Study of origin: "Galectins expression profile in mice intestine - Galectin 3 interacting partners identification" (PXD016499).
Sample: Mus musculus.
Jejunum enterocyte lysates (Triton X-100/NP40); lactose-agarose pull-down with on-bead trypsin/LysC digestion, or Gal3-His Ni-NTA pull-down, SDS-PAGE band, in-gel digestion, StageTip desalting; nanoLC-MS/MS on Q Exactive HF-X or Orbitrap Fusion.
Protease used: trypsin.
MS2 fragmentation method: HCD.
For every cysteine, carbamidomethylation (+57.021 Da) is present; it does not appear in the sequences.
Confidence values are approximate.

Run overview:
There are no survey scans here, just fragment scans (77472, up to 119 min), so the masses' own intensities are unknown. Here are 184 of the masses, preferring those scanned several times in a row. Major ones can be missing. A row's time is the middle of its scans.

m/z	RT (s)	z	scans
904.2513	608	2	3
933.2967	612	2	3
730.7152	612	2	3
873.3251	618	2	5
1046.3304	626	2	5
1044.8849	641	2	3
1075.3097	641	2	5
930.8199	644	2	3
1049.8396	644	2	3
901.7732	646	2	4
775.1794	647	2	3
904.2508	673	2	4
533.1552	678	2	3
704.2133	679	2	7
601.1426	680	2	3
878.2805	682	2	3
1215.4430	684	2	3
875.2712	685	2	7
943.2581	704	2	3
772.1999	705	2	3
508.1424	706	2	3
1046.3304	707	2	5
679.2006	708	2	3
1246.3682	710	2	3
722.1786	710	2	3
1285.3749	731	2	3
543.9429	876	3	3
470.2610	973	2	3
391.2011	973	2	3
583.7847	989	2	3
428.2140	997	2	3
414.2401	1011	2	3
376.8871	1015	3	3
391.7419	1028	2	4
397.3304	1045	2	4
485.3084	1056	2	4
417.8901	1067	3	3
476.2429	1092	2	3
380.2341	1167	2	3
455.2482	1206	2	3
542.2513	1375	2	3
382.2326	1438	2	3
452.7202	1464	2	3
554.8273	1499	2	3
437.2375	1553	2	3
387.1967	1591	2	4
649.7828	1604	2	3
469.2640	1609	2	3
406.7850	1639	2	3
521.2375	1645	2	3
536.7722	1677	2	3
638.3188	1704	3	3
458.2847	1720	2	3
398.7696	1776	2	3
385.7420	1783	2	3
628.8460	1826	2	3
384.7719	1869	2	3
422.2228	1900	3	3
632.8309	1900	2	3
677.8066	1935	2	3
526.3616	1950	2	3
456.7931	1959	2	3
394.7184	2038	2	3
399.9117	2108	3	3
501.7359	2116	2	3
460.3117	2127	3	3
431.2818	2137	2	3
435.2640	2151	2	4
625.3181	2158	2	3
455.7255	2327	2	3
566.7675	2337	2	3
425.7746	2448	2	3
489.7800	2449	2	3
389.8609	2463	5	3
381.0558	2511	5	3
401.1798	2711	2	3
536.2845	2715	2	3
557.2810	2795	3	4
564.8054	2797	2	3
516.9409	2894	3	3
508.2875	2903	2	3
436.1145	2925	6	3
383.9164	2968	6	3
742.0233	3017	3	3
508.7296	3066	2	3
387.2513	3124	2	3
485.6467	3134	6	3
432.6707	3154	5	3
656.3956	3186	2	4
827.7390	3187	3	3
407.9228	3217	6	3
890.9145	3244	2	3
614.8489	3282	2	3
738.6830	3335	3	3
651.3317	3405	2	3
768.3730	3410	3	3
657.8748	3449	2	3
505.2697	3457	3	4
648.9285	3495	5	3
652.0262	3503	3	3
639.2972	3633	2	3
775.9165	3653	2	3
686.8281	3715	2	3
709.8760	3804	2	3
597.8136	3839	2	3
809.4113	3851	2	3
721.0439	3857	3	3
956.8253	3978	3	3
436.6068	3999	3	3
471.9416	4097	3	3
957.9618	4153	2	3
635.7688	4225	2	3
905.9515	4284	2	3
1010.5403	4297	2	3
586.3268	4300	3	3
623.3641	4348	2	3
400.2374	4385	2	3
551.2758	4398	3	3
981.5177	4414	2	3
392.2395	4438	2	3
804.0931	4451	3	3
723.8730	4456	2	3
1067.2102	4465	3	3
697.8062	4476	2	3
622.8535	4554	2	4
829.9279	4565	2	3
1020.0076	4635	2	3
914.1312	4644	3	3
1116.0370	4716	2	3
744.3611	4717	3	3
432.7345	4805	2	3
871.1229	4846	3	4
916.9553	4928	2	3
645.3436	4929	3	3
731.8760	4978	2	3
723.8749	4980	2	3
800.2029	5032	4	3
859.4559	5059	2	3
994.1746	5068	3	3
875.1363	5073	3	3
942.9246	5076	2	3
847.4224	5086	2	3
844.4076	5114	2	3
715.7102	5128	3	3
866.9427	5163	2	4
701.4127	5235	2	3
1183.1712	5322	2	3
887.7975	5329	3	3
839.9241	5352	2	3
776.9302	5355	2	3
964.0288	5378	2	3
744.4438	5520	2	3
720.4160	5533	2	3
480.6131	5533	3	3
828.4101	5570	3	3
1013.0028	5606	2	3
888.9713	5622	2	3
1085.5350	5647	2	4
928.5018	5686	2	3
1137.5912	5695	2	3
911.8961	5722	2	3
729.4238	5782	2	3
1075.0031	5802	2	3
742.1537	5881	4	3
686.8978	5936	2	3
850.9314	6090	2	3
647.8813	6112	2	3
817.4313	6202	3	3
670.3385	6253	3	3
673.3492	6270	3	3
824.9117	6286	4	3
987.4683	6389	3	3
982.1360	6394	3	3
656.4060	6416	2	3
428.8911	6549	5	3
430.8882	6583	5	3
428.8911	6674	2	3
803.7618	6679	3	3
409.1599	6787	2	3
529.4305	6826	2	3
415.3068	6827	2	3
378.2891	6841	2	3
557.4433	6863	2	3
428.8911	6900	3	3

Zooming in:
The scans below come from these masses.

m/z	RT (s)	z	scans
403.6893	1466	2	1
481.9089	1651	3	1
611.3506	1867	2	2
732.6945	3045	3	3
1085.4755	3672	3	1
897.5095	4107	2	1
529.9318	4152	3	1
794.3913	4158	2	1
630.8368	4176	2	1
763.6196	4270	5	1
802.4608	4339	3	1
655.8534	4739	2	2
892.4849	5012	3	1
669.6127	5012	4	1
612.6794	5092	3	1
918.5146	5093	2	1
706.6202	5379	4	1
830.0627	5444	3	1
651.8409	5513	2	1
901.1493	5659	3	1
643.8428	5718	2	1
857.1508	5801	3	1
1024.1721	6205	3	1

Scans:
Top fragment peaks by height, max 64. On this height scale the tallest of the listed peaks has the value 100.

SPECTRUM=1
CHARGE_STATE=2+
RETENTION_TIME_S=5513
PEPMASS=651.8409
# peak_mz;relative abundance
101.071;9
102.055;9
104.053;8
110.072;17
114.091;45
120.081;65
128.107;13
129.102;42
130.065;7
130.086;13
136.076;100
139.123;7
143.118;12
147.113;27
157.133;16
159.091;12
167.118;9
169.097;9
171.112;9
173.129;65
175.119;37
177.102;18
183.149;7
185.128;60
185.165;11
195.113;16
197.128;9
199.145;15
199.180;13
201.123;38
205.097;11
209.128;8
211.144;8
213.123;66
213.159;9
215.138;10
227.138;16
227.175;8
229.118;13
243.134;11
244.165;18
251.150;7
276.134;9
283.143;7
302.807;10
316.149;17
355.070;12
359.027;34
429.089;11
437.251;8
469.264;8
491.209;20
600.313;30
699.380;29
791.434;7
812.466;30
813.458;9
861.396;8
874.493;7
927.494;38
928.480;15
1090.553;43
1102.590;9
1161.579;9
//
Fragment matches: 114.09 is a1 | 136.08 is Imm-Y | 175.12 is y1 | 185.13 is a2 | 185.17 is int(LV-CO) | 195.11 is b2-H2O | 201.12 is int(DL-CO) | 213.12 is b2 | 213.16 is int(LV) | 229.12 is int(DL) | 437.25 is y3 | 491.21 is b4 | 600.31 is y4 | 699.38 is y5 | 812.47 is y6 | 927.49 is y7 | 1090.55 is y8 | 1161.58 is y9
Suggested sequence: [Acetyl]-VAYDLVYYVR (prob. 85%)

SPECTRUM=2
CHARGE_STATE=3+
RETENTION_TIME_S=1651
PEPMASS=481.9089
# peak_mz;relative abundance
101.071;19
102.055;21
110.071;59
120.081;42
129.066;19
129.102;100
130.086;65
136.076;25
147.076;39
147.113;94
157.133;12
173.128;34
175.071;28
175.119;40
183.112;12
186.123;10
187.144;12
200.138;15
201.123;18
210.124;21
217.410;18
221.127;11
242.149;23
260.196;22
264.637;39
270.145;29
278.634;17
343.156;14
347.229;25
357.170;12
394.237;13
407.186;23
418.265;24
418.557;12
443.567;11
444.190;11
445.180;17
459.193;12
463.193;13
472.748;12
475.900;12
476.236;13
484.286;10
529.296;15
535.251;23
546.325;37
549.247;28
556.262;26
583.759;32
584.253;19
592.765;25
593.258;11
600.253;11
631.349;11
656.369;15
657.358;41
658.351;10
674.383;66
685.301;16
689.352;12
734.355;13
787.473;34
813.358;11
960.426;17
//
Fragment matches: 101.07 is Imm-Q | 102.06 is Imm-E | 110.07 is Imm-H | 120.08 is Imm-F | 129.10 is y1-H2O | 130.09 is y1-NH3 | 147.11 is y1 | 260.20 is y2 | 278.63 is b4++ | 343.16 is b5++ | 347.23 is y3 | 407.19 is b6++ | 443.57 is y10+++ | 475.90 is precursor-H2O+++ | 476.24 is precursor-NH3+++ | 484.29 is y4 | 549.25 is b8++ | 556.26 is b4 | 583.76 is b9-H2O++ | 584.25 is b9-NH3++ | 592.77 is b9++ | 631.35 is y5 | 685.30 is b5 | 813.36 is b6 | 960.43 is b7
Suggested sequence: DRFHEQFHSLK (prob. 99%)

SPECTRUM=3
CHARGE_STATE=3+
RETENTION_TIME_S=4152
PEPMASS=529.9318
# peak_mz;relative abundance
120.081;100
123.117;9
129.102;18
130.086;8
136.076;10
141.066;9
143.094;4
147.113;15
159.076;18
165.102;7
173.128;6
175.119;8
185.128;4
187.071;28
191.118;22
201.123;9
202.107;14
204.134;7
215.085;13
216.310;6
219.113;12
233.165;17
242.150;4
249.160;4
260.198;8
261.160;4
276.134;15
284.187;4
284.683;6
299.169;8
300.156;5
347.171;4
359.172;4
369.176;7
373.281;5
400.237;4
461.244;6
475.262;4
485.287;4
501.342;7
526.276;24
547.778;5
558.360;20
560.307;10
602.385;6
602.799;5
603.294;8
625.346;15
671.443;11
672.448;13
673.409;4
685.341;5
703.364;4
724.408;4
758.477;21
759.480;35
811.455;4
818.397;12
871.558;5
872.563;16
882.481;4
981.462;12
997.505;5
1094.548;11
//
Fragment matches: 120.08 is Imm-F | 129.10 is y1-H2O | 130.09 is y1-NH3 | 136.08 is Imm-Y | 147.11 is y1 | 191.12 is a2 | 204.13 is y2 | 219.11 is b2 | 347.17 is int(AFQ) | 475.26 is y4 | 547.78 is y9++ | 602.80 is y10-H2O++ | 603.29 is y10-NH3++ | 685.34 is y11++ | 818.40 is y7 | 981.46 is y8 | 1094.55 is y9
Suggested sequence: FAFQLYDLDRDGK (prob. 99%)
Likely co-fragmented peptide: GELSIGQLLK, 2+, precursor 529.32. Ions: 187.07 is b2 | 260.20 is y2 | 300.16 is b3 | 373.28 is y3 | 501.34 is y4 | 558.36 is y5 | 671.44 is y6 | 758.48 is y7 | 871.56 is y8

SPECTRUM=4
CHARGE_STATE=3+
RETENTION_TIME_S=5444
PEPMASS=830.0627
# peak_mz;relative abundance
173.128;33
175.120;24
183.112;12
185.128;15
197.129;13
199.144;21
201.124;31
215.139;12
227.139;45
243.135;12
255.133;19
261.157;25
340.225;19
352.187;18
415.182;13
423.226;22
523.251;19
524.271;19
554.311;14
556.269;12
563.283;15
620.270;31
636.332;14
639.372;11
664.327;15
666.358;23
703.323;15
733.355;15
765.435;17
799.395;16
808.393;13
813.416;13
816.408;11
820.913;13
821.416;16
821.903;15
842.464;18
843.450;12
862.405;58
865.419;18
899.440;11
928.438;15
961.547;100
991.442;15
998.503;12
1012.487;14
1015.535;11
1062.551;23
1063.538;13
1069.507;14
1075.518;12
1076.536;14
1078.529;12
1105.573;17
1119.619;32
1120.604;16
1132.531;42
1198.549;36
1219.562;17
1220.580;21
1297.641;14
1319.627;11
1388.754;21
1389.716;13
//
Fragment matches: 261.16 is y2 | 415.18 is int(GEVE) | 523.25 is y9-NH3++ | 556.27 is y5-CH4SO | 620.27 is y5 | 733.36 is y6 | 808.39 is b6 | 862.41 is y7 | 865.42 is b7 | 1012.49 is b8 | 1069.51 is b9 | 1198.55 is b10
Suggested sequence: [Acetyl]-IREYFGGFGEVESIELPM[Oxidation]DNK (prob. 50%)

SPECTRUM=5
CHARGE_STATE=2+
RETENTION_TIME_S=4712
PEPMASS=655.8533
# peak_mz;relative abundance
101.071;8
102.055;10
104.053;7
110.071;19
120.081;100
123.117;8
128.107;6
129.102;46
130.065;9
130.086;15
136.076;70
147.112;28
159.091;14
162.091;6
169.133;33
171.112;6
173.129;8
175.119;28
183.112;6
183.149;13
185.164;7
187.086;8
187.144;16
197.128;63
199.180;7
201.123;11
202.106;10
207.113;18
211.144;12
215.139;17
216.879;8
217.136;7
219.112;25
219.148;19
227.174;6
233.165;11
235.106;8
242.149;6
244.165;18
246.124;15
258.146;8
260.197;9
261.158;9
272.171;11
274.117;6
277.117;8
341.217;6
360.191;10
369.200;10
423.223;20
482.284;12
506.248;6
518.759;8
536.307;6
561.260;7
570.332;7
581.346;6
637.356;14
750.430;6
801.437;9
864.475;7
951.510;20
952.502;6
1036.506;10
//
Fragment matches: 102.06 is Imm-E | 120.08 is Imm-F | 129.10 is y1-H2O | 130.09 is y1-NH3 | 136.08 is Imm-Y | 147.11 is y1 | 169.13 is a2 | 187.14 is int(IT-CO) | 197.13 is b2 | 215.14 is int(IT) | 233.17 is int(IF-CO) | 258.15 is y2-H2O | 261.16 is int(IF) | 277.12 is int(FE) | 360.19 is b3 | 423.22 is y3 | 536.31 is y4 | 561.26 is b5 | 637.36 is y5 | 750.43 is y6 | 864.48 is y7 | 951.51 is y8
Suggested sequence: [Delta:H(2)C(2)]-LGYSNITIFEK (prob. 85%)

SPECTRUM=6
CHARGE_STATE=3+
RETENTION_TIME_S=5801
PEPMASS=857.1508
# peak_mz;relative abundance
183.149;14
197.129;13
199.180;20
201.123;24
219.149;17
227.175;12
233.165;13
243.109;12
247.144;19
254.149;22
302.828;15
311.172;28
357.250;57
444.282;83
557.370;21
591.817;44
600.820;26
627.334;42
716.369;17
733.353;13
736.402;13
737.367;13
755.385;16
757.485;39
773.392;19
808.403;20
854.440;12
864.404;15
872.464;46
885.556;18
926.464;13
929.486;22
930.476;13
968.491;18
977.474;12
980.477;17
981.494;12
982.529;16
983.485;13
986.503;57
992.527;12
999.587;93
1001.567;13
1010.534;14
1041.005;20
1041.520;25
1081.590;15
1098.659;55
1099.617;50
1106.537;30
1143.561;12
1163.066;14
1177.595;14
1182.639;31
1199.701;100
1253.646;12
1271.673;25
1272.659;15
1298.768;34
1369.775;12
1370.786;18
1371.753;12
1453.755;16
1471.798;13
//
Fragment matches: 199.18 is int(LL-CO) | 201.12 is int(VT) | 227.18 is int(LL) | 243.11 is int(NQ) | 357.25 is y3 | 444.28 is y4 | 557.37 is y5 | 627.33 is b8-H2O | 716.37 is b9 | 755.39 is b10-H2O | 757.49 is y7 | 773.39 is b10 | 854.44 is b11-H2O | 872.46 is b11 | 885.56 is y8 | 929.49 is b12 | 968.49 is b13-H2O | 986.50 is b13 | 999.59 is y9 | 1081.59 is b14-H2O | 1098.66 is y10 | 1182.64 is b15-H2O | 1199.70 is y11 | 1253.65 is b16-H2O | 1271.67 is b16 | 1298.77 is y12 | 1471.80 is b18
Suggested sequence: VGLGGFGGAGVGGITAVTVNQSLLSPLK (prob. 99%)

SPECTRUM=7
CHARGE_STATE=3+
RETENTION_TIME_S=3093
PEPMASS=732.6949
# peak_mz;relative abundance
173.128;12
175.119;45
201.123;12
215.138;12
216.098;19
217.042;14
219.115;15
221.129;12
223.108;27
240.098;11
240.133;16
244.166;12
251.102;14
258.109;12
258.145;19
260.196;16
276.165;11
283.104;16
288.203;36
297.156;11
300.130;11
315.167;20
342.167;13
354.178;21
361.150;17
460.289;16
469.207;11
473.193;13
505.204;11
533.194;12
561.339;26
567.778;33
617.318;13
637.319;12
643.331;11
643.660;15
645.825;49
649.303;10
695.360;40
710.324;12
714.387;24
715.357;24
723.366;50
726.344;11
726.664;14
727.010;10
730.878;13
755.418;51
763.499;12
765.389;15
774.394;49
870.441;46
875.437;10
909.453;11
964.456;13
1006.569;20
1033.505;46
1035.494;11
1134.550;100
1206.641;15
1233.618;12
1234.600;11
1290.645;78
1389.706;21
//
Fragment matches: nothing assigned
Suggested sequence: unidentified

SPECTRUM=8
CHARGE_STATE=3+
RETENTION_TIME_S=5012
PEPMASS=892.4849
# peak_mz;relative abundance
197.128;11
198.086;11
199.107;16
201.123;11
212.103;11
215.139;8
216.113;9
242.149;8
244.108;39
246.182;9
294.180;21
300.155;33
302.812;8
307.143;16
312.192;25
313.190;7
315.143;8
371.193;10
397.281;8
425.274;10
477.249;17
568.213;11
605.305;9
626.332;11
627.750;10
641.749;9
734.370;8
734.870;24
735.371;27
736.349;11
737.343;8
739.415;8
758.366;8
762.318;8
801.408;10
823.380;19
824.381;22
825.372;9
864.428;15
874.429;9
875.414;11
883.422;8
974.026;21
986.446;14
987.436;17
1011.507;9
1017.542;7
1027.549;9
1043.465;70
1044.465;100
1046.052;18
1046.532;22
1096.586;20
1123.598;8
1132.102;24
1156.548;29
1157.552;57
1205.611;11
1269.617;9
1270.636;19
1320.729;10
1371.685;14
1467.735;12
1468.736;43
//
Fragment matches: 300.16 is b3 | 801.41 is y7 | 974.03 is y18++ | 1017.54 is y19++ | 1046.05 is y20++ | 1096.59 is y21++ | 1123.60 is y22-NH3++ | 1132.10 is y22++ | 1320.73 is y12
Suggested sequence: IGEIATGSPVSTELGHVLIEISSTHK (prob. 90%)

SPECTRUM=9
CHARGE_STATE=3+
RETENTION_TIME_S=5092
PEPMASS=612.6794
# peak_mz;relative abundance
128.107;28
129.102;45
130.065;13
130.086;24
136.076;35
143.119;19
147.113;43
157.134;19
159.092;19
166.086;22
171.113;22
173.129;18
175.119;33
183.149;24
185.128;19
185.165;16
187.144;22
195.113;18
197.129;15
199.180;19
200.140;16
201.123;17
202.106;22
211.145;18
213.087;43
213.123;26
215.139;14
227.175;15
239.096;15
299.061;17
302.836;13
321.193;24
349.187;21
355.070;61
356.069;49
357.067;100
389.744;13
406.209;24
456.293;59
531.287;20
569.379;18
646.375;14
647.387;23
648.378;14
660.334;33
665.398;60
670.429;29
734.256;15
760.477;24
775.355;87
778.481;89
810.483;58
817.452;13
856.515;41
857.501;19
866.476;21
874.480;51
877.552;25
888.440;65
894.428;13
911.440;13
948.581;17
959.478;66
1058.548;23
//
Fragment matches: 129.10 is y1-H2O | 130.09 is y1-NH3 | 143.12 is a1 | 147.11 is y1 | 171.11 is b1 | 200.14 is y2-H2O | 201.12 is y2-NH3 | 389.74 is b7++ | 531.29 is y5 | 647.39 is b6-H2O | 660.33 is y6 | 665.40 is b6 | 760.48 is b7-H2O | 775.36 is y7 | 778.48 is b7 | 877.55 is b8 | 888.44 is y8 | 948.58 is b9 | 959.48 is y9 | 1058.55 is y10
Suggested sequence: [Acetyl]-KNPLGLIVALDENQAAK (prob. 80%)

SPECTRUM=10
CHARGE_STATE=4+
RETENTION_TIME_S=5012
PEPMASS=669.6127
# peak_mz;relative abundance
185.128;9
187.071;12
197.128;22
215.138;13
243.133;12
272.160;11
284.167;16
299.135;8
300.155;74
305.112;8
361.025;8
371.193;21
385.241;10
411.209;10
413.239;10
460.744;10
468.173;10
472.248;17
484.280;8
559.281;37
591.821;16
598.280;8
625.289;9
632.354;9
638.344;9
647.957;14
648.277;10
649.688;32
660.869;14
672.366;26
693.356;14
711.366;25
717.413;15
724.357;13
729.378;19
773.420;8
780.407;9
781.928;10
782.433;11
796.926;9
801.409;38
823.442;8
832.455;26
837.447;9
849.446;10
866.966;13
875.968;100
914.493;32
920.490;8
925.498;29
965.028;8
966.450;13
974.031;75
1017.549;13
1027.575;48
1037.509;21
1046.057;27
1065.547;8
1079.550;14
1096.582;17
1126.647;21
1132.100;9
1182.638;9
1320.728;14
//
Same neutral mass as scan 8, in a different charge state and at about the same time. Recurring here: that scan's b3, y7, y12, y18++, y19++, y20++, y21++ and y22++.
Fragment matches: 185.13 is int(IA) | 187.07 is int(GE) | 197.13 is int(PV) | 215.14 is int(EI-CO) | 243.13 is int(EI) | 272.16 is a3 | 300.16 is b3 | 371.19 is int(GEIA) | 385.24 is a4 | 413.24 is b4 | 472.25 is y4 | 484.28 is b5 | 559.28 is y5 | 632.35 is y11++ | 649.69 is y18+++ | 660.87 is y12++ | 672.37 is y6 | 711.37 is b8-H2O | 717.41 is y13++ | 729.38 is b8 | 773.42 is y14-NH3++ | 781.93 is y14++ | 782.43 is y14++ isotope | 801.41 is y7 | 823.44 is y15-H2O++ | 832.46 is y15++ | 866.97 is y16-H2O++ | 875.97 is y16++ | 914.49 is y8 | 925.50 is b10 | 965.03 is y18-H2O++ | 974.03 is y18++ | 1017.55 is y19++ | 1027.58 is y9 | 1046.06 is y20++ | 1096.58 is y21++ | 1126.65 is y10 | 1132.10 is y22++ | 1320.73 is y12
Suggested sequence: IGEIATGSPVSTELGHVLIEISSTHK (prob. 99%)

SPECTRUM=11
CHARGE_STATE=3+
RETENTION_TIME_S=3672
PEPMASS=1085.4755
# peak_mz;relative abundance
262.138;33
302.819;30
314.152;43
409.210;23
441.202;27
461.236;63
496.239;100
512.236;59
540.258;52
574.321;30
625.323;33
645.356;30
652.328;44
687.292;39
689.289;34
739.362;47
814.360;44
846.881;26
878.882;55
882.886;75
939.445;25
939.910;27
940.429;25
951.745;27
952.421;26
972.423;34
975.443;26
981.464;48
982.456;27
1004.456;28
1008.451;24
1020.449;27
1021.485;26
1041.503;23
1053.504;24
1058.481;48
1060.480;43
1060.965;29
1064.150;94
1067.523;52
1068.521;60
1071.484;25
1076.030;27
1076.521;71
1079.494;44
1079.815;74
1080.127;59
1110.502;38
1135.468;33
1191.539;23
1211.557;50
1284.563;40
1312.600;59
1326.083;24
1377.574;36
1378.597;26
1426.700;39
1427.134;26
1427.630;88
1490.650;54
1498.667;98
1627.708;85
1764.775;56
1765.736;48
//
Fragment matches: 262.14 is y2 | 314.15 is b3-H2O | 409.21 is y3 | 496.24 is y4 | 540.26 is b5 | 652.33 is y6 | 687.29 is b6 | 689.29 is b11++ | 739.36 is y7 | 814.36 is b13++ | 878.88 is b14++ | 882.89 is y16++ | 981.46 is y9 | 1020.45 is b8 | 1060.48 is y19++ | 1064.15 is precursor-CH4SO+++ | 1079.82 is precursor-NH3+++ | 1110.50 is y10 | 1135.47 is b9 | 1191.54 is y21++ | 1211.56 is y11 | 1284.56 is y22++ | 1312.60 is y12 | 1377.57 is b11 | 1427.63 is y13 | 1490.65 is b12 | 1498.67 is y14 | 1627.71 is b13 | 1764.78 is y16
Suggested sequence: MTVAHM[Oxidation]WFDNQIHEADTTENQSGVSFDK (prob. 99%)

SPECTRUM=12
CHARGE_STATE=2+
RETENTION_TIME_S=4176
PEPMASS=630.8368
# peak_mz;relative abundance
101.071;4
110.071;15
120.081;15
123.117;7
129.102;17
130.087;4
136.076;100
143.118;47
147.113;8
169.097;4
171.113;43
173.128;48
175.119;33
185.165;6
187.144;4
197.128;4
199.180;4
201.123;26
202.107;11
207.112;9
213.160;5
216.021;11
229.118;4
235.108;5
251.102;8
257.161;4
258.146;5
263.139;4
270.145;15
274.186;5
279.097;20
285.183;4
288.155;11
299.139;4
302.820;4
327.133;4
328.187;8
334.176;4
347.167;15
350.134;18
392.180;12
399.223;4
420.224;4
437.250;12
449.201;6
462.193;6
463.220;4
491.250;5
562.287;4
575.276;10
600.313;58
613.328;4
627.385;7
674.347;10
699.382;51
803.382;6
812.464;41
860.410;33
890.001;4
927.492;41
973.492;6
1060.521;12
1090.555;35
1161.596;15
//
Compared with scan 1, this peptide measures about 42.01 Da lighter. Shared peaks include scan 1's y1, y3, y4, y5, y6, y7, y8 and y9. Shifted by that mass: scan 1's b2 to 171.11, b4 to 449.20.
Fragment matches: 136.08 is Imm-Y | 143.12 is a2 | 171.11 is b2 | 175.12 is y1 | 185.17 is int(LV-CO) | 201.12 is int(DL-CO) | 207.11 is int(AY-CO) | 213.16 is int(LV) | 229.12 is int(DL) | 235.11 is int(AY) | 251.10 is int(YD-CO) | 257.16 is y2-NH3 | 263.14 is int(VY) | 274.19 is y2 | 279.10 is int(YD) | 299.14 is int(YY-CO) | 327.13 is int(YY) | 328.19 is int(DLV) | 334.18 is b3 | 350.13 is int(AYD) | 392.18 is int(YDL) | 420.22 is y3-NH3 | 437.25 is y3 | 449.20 is b4 | 463.22 is int(AYDL) | 491.25 is int(YDLV) | 562.29 is b5 | 600.31 is y4 | 699.38 is y5 | 812.46 is y6 | 927.49 is y7 | 1090.56 is y8 | 1161.60 is y9
Suggested sequence: VAYDLVYYVR (prob. 99%)

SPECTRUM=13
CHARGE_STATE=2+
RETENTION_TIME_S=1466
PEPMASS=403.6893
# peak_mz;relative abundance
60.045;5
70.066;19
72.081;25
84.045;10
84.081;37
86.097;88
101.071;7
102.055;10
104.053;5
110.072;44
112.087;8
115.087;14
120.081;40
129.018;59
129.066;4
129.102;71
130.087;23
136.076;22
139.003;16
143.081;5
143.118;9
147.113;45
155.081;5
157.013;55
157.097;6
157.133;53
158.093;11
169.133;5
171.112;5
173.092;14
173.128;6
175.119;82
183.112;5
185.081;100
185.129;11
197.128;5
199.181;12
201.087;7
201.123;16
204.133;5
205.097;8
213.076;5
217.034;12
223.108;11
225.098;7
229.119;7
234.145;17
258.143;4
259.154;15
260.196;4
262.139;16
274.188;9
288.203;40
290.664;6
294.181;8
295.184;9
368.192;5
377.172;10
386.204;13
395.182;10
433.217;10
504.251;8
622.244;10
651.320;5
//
Fragment matches: 84.08 is Imm-K-NH3 | 86.10 is Imm-L/I | 104.05 is Imm-M | 129.10 is y1-H2O | 130.09 is y1-NH3 | 147.11 is y1 | 157.13 is a2 | 185.13 is b2 | 262.14 is y2 | 377.17 is y3 | 395.18 is precursor-NH3++ | 622.24 is y5
Suggested sequence: ALNMDDK (prob. 90%)

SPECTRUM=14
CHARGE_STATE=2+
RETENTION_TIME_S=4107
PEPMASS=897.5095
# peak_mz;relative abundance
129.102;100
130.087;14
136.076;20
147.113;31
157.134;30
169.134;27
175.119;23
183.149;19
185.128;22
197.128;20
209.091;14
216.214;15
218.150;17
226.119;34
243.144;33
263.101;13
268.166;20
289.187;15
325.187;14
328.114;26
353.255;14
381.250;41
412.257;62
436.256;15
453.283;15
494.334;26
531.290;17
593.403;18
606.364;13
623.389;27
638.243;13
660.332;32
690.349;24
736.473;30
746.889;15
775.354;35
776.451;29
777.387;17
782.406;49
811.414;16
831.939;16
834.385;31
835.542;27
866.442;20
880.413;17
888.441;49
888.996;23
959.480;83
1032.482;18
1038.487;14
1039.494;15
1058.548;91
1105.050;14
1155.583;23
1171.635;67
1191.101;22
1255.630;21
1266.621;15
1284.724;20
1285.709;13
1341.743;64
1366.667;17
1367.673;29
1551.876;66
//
Fragment matches: 129.10 is y1-H2O | 130.09 is y1-NH3 | 147.11 is y1 | 157.13 is int(AL-CO) | 185.13 is int(AL) | 218.15 is y2 | 226.12 is b2-NH3 | 243.14 is b2 | 268.17 is int(PLG) | 289.19 is y3 | 325.19 is int(NPL) | 381.25 is int(PLGL) | 436.26 is b4-NH3 | 453.28 is b4 | 494.33 is int(PLGLI) | 531.29 is y5 | 593.40 is int(PLGLIV) | 606.36 is b6-NH3 | 623.39 is b6 | 660.33 is y6 | 736.47 is b7 | 775.35 is y7 | 835.54 is b8 | 888.44 is y8 | 889.00 is precursor-NH3++ | 959.48 is y9 | 1058.55 is y10 | 1171.64 is y11 | 1284.72 is y12 | 1341.74 is y13 | 1551.88 is y15
Suggested sequence: KNPLGLIVALDENQAAK (prob. 99%)

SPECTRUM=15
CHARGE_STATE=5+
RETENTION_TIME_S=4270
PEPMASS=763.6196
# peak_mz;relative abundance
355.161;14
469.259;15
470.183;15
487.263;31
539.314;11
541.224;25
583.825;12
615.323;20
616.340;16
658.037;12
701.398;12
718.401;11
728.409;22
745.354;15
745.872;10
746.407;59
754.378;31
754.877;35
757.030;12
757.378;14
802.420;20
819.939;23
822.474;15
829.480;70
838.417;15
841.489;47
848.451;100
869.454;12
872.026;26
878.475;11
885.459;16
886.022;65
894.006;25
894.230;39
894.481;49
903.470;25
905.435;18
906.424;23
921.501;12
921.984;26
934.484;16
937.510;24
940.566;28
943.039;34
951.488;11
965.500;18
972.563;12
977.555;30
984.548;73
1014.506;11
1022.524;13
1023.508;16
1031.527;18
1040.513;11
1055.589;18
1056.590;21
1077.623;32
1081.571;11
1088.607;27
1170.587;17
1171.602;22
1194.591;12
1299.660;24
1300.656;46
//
Fragment matches: 469.26 is y4-H2O | 487.26 is y4 | 539.31 is y9++ | 615.32 is y5 | 658.04 is b19+++ | 728.41 is y6 | 746.41 is y14++ | 819.94 is y15++ | 829.48 is b16++ | 841.49 is y7 | 848.45 is y16++ | 886.02 is b17++ | 921.98 is y17++ | 940.57 is y8 | 943.04 is b18++ | 965.50 is y18++ | 977.56 is b19-H2O++ | 1022.52 is y19++ | 1077.62 is y9 | 1088.61 is b21++
Suggested sequence: LQVVDRPLPVRGGNVGINSFGFGGSNVHVILQPNTR (prob. 90%)

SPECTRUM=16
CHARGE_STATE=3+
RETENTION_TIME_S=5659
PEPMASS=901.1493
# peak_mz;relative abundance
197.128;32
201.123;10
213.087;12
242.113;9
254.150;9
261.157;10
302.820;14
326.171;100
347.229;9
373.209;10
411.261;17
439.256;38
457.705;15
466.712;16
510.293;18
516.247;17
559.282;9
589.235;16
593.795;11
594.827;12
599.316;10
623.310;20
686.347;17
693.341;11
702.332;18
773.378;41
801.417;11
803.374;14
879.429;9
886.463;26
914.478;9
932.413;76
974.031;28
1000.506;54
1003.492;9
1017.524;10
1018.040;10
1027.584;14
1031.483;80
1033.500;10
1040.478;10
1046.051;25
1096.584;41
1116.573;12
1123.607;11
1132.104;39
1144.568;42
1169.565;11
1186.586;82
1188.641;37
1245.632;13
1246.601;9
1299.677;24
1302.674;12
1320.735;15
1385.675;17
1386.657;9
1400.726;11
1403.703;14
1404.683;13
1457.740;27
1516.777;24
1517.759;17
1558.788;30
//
Fragment matches: 197.13 is b2 | 242.11 is int(GSP) | 326.17 is b3 | 411.26 is a4 | 439.26 is b4 | 510.29 is b5 | 559.28 is y5 | 801.42 is y7 | 974.03 is y18++ | 1027.58 is y9 | 1046.05 is y20++ | 1096.58 is y21++ | 1132.10 is y22++ | 1188.64 is y23++ | 1320.74 is y12
Suggested sequence: [Delta:H(2)C(2)]-IGEIATGSPVSTELGHVLIEISSTHK (prob. 40%)

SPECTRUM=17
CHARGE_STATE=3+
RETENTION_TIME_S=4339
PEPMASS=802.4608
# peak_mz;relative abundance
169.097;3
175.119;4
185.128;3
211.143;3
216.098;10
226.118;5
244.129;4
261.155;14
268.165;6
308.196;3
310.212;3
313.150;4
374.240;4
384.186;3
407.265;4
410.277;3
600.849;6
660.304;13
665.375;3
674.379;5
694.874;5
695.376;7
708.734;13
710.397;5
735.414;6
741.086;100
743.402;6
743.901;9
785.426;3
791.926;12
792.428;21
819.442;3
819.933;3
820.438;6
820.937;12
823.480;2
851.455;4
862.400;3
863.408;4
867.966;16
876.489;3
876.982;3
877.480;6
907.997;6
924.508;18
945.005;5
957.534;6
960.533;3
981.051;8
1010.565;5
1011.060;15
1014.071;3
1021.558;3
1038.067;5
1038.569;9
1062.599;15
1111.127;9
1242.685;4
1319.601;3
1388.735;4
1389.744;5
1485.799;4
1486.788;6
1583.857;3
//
Fragment matches: 185.13 is b2 | 244.13 is y2-NH3 | 261.16 is y2 | 374.24 is y3 | 600.85 is y10++ | 665.38 is y11++ | 708.73 is y18+++ | 741.09 is y19+++ | 851.46 is y14++ | 908.00 is y15++ | 957.53 is y16++ | 1014.07 is y17++ | 1062.60 is y18++ | 1111.13 is y19++
Suggested sequence: LAPPLVIKEDEIRESVEIINK (prob. 99%)

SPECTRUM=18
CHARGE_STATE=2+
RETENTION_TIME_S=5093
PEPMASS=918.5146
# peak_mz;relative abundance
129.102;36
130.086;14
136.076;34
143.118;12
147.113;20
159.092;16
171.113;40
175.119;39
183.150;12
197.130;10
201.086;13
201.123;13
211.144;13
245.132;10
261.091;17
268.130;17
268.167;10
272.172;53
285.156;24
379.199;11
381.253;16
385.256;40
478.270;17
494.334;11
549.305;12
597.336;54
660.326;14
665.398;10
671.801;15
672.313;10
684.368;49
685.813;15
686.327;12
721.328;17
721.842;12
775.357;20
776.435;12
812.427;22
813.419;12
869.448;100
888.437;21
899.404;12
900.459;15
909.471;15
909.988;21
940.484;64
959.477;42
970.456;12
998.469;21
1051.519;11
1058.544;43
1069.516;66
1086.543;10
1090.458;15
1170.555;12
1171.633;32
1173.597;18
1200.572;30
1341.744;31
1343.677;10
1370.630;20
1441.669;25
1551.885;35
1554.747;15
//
Relative to scan 14, this peptide measures about 42.01 Da heavier. The peaks in common include scan 14's y6, y7, y8, y9, y10, y11, y13 and y15. Moved by the same mass: that scan's b2 to 285.16, b6 to 665.40.
Fragment matches: 129.10 is y1-H2O | 130.09 is y1-NH3 | 143.12 is a1 | 147.11 is y1 | 171.11 is b1 | 201.12 is y2-NH3 | 268.13 is b2-NH3 | 268.17 is int(PLG) | 285.16 is b2 | 478.27 is b4-NH3 | 494.33 is int(PLGLI) | 660.33 is y6 | 665.40 is b6 | 775.36 is y7 | 776.44 is y15++ | 888.44 is y8 | 959.48 is y9 | 1058.54 is y10 | 1171.63 is y11 | 1341.74 is y13 | 1551.89 is y15
Suggested sequence: [Acetyl]-KNPLGLIVALDENQAAK (prob. 85%)

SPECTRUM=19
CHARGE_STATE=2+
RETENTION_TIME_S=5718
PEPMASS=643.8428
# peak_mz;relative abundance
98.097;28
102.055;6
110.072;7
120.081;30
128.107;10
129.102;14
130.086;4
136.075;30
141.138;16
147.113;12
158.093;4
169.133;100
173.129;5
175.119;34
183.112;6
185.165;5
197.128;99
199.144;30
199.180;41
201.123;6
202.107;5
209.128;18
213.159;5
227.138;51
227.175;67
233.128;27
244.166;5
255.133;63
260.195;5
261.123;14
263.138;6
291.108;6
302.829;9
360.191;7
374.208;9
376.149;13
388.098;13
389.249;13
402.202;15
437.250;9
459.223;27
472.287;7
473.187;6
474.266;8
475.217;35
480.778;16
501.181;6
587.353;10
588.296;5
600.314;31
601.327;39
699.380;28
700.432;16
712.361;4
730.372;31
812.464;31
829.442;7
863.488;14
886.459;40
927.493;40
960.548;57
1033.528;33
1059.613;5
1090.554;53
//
Compared with scan 12, this peptide measures about 26.01 Da heavier. The peaks in common include scan 12's y1, y3, y4, y5, y6, y7 and y8. Shifted by that mass: that scan's b2 to 197.13, b3 to 360.19, b4 to 475.22, b5 to 588.30.
Fragment matches: 98.10 is a1 | 136.08 is Imm-Y | 158.09 is y1-NH3 | 169.13 is a2 | 175.12 is y1 | 197.13 is b2 | 360.19 is b3 | 437.25 is y3 | 475.22 is b4 | 588.30 is b5 | 600.31 is y4 | 699.38 is y5 | 812.46 is y6 | 927.49 is y7 | 1090.55 is y8
Suggested sequence: [Delta:H(2)C(2)]-VAYDLVYYVR (prob. 85%)

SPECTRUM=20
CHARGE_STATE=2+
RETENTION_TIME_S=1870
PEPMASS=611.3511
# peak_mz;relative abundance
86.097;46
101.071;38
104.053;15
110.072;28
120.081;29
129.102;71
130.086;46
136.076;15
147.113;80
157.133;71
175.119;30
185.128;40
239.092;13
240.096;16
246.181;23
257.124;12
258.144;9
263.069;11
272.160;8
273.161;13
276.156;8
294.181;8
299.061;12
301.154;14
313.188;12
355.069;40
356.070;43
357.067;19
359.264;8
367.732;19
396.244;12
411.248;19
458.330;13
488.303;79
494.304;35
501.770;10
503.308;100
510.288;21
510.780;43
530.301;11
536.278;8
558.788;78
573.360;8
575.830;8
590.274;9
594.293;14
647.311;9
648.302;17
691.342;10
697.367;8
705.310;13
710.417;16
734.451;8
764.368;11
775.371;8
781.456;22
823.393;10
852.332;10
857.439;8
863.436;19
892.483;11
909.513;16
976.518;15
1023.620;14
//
Fragment matches: 86.10 is Imm-L/I | 101.07 is Imm-Q | 110.07 is Imm-H | 129.10 is y1-H2O | 130.09 is y1-NH3 | 147.11 is y1 | 157.13 is a2 | 185.13 is b2 | 246.18 is y2 | 313.19 is b3 | 359.26 is y3 | 458.33 is y4 | 510.29 is y9-H2O++ | 510.78 is y9-NH3++ | 573.36 is y5 | 575.83 is y10++ | 710.42 is y6 | 764.37 is b7 | 781.46 is y7 | 863.44 is b8 | 892.48 is y8-NH3 | 909.51 is y8 | 976.52 is b9
Suggested sequence: ALQQAHDVLVK (prob. 99%)

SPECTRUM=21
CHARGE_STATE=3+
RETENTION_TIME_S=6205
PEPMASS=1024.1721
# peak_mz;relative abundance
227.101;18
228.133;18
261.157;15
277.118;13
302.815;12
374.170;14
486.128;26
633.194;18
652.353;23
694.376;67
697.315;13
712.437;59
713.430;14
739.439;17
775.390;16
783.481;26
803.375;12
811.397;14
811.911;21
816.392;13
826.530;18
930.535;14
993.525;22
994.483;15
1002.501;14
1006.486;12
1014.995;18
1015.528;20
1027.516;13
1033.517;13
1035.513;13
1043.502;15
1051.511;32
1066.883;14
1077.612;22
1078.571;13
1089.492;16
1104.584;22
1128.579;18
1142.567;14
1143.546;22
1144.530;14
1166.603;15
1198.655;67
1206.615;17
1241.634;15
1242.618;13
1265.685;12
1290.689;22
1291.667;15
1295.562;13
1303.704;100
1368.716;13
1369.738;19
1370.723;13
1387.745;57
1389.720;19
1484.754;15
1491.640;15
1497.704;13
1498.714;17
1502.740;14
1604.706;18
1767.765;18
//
Fragment matches: 261.16 is y2 | 374.17 is int(PEF) | 652.35 is y11++ | 712.44 is y6 | 783.48 is y7 | 930.54 is y8 | 1077.61 is y9 | 1089.49 is b9 | 1144.53 is b18++ | 1303.70 is y11 | 1491.64 is b12 | 1604.71 is b13 | 1767.77 is b14
Suggested sequence: YPVKPEEMDWSELYPEFFAPLIQNK (prob. 90%)

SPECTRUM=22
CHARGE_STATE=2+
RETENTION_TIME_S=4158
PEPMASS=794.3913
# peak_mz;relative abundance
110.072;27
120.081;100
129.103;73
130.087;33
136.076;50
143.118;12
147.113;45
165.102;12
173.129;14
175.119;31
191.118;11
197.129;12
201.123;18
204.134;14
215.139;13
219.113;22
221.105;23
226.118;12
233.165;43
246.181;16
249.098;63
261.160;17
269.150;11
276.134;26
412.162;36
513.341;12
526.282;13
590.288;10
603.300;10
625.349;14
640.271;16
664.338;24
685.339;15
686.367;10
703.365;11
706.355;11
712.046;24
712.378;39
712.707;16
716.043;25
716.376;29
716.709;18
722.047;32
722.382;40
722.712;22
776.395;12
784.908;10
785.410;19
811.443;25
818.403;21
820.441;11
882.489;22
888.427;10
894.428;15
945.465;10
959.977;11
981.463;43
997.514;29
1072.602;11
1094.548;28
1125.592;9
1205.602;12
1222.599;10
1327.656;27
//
Same neutral mass as scan 3, in a different charge state and at about the same time. Shared peaks include scan 3's b2, y1, y2, y7, y8, y9 and y11++.
Fragment matches: 120.08 is Imm-F | 129.10 is y1-H2O | 130.09 is y1-NH3 | 136.08 is Imm-Y | 147.11 is y1 | 191.12 is a2 | 204.13 is y2 | 219.11 is b2 | 590.29 is y5 | 603.30 is y10-NH3++ | 685.34 is y11++ | 703.37 is y6 | 818.40 is y7 | 981.46 is y8 | 1094.55 is y9 | 1222.60 is y10
Suggested sequence: FAFQLYDLDRDGK (prob. 99%)

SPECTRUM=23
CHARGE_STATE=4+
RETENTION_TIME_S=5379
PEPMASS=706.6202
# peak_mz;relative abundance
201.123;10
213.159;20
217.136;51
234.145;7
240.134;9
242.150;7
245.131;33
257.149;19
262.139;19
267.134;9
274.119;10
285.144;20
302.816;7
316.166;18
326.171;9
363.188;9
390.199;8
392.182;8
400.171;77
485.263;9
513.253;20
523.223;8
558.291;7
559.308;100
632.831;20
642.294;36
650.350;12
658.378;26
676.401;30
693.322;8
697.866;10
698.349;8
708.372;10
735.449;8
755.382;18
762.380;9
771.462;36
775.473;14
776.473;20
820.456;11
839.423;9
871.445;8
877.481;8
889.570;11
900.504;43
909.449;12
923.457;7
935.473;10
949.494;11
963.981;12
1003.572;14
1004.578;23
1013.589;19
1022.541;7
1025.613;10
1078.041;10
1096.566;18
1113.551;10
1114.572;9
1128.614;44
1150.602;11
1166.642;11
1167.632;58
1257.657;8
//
Fragment matches: nothing assigned
Suggested sequence: unidentified
Several fragments fit a peptide of similar m/z: FPAFELGFLQKD, 2+, precursor 706.37. Ions: 245.13 is b2 | 262.14 is y2 | 316.17 is b3 | 390.20 is y3 | 650.35 is y5 | 762.38 is b7 | 820.46 is y7 | 909.45 is b8 | 949.49 is y8 | 1022.54 is b9 | 1096.57 is y9

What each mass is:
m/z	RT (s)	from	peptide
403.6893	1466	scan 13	ALNMDDK
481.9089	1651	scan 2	DRFHEQFHSLK
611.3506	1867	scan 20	ALQQAHDVLVK
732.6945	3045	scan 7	no label
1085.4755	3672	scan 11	MTVAHM[Oxidation]WFDNQIHEADTTENQSGVSFDK
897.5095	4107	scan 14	KNPLGLIVALDENQAAK
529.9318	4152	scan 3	FAFQLYDLDRDGK
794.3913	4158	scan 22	FAFQLYDLDRDGK
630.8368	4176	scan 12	VAYDLVYYVR
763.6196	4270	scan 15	LQVVDRPLPVRGGNVGINSFGFGGSNVHVILQPNTR
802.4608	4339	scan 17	LAPPLVIKEDEIRESVEIINK
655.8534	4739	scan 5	[Delta:H(2)C(2)]-LGYSNITIFEK
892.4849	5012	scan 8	IGEIATGSPVSTELGHVLIEISSTHK
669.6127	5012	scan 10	IGEIATGSPVSTELGHVLIEISSTHK
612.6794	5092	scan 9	[Acetyl]-KNPLGLIVALDENQAAK (uncertain)
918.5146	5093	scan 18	[Acetyl]-KNPLGLIVALDENQAAK
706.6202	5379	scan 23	no label
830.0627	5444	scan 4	[Acetyl]-IREYFGGFGEVESIELPM[Oxidation]DNK (only a guess)
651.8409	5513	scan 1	[Acetyl]-VAYDLVYYVR
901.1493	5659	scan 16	[Delta:H(2)C(2)]-IGEIATGSPVSTELGHVLIEISSTHK (only a guess)
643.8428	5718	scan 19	[Delta:H(2)C(2)]-VAYDLVYYVR
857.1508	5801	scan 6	VGLGGFGGAGVGGITAVTVNQSLLSPLK
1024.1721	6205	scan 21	YPVKPEEMDWSELYPEFFAPLIQNK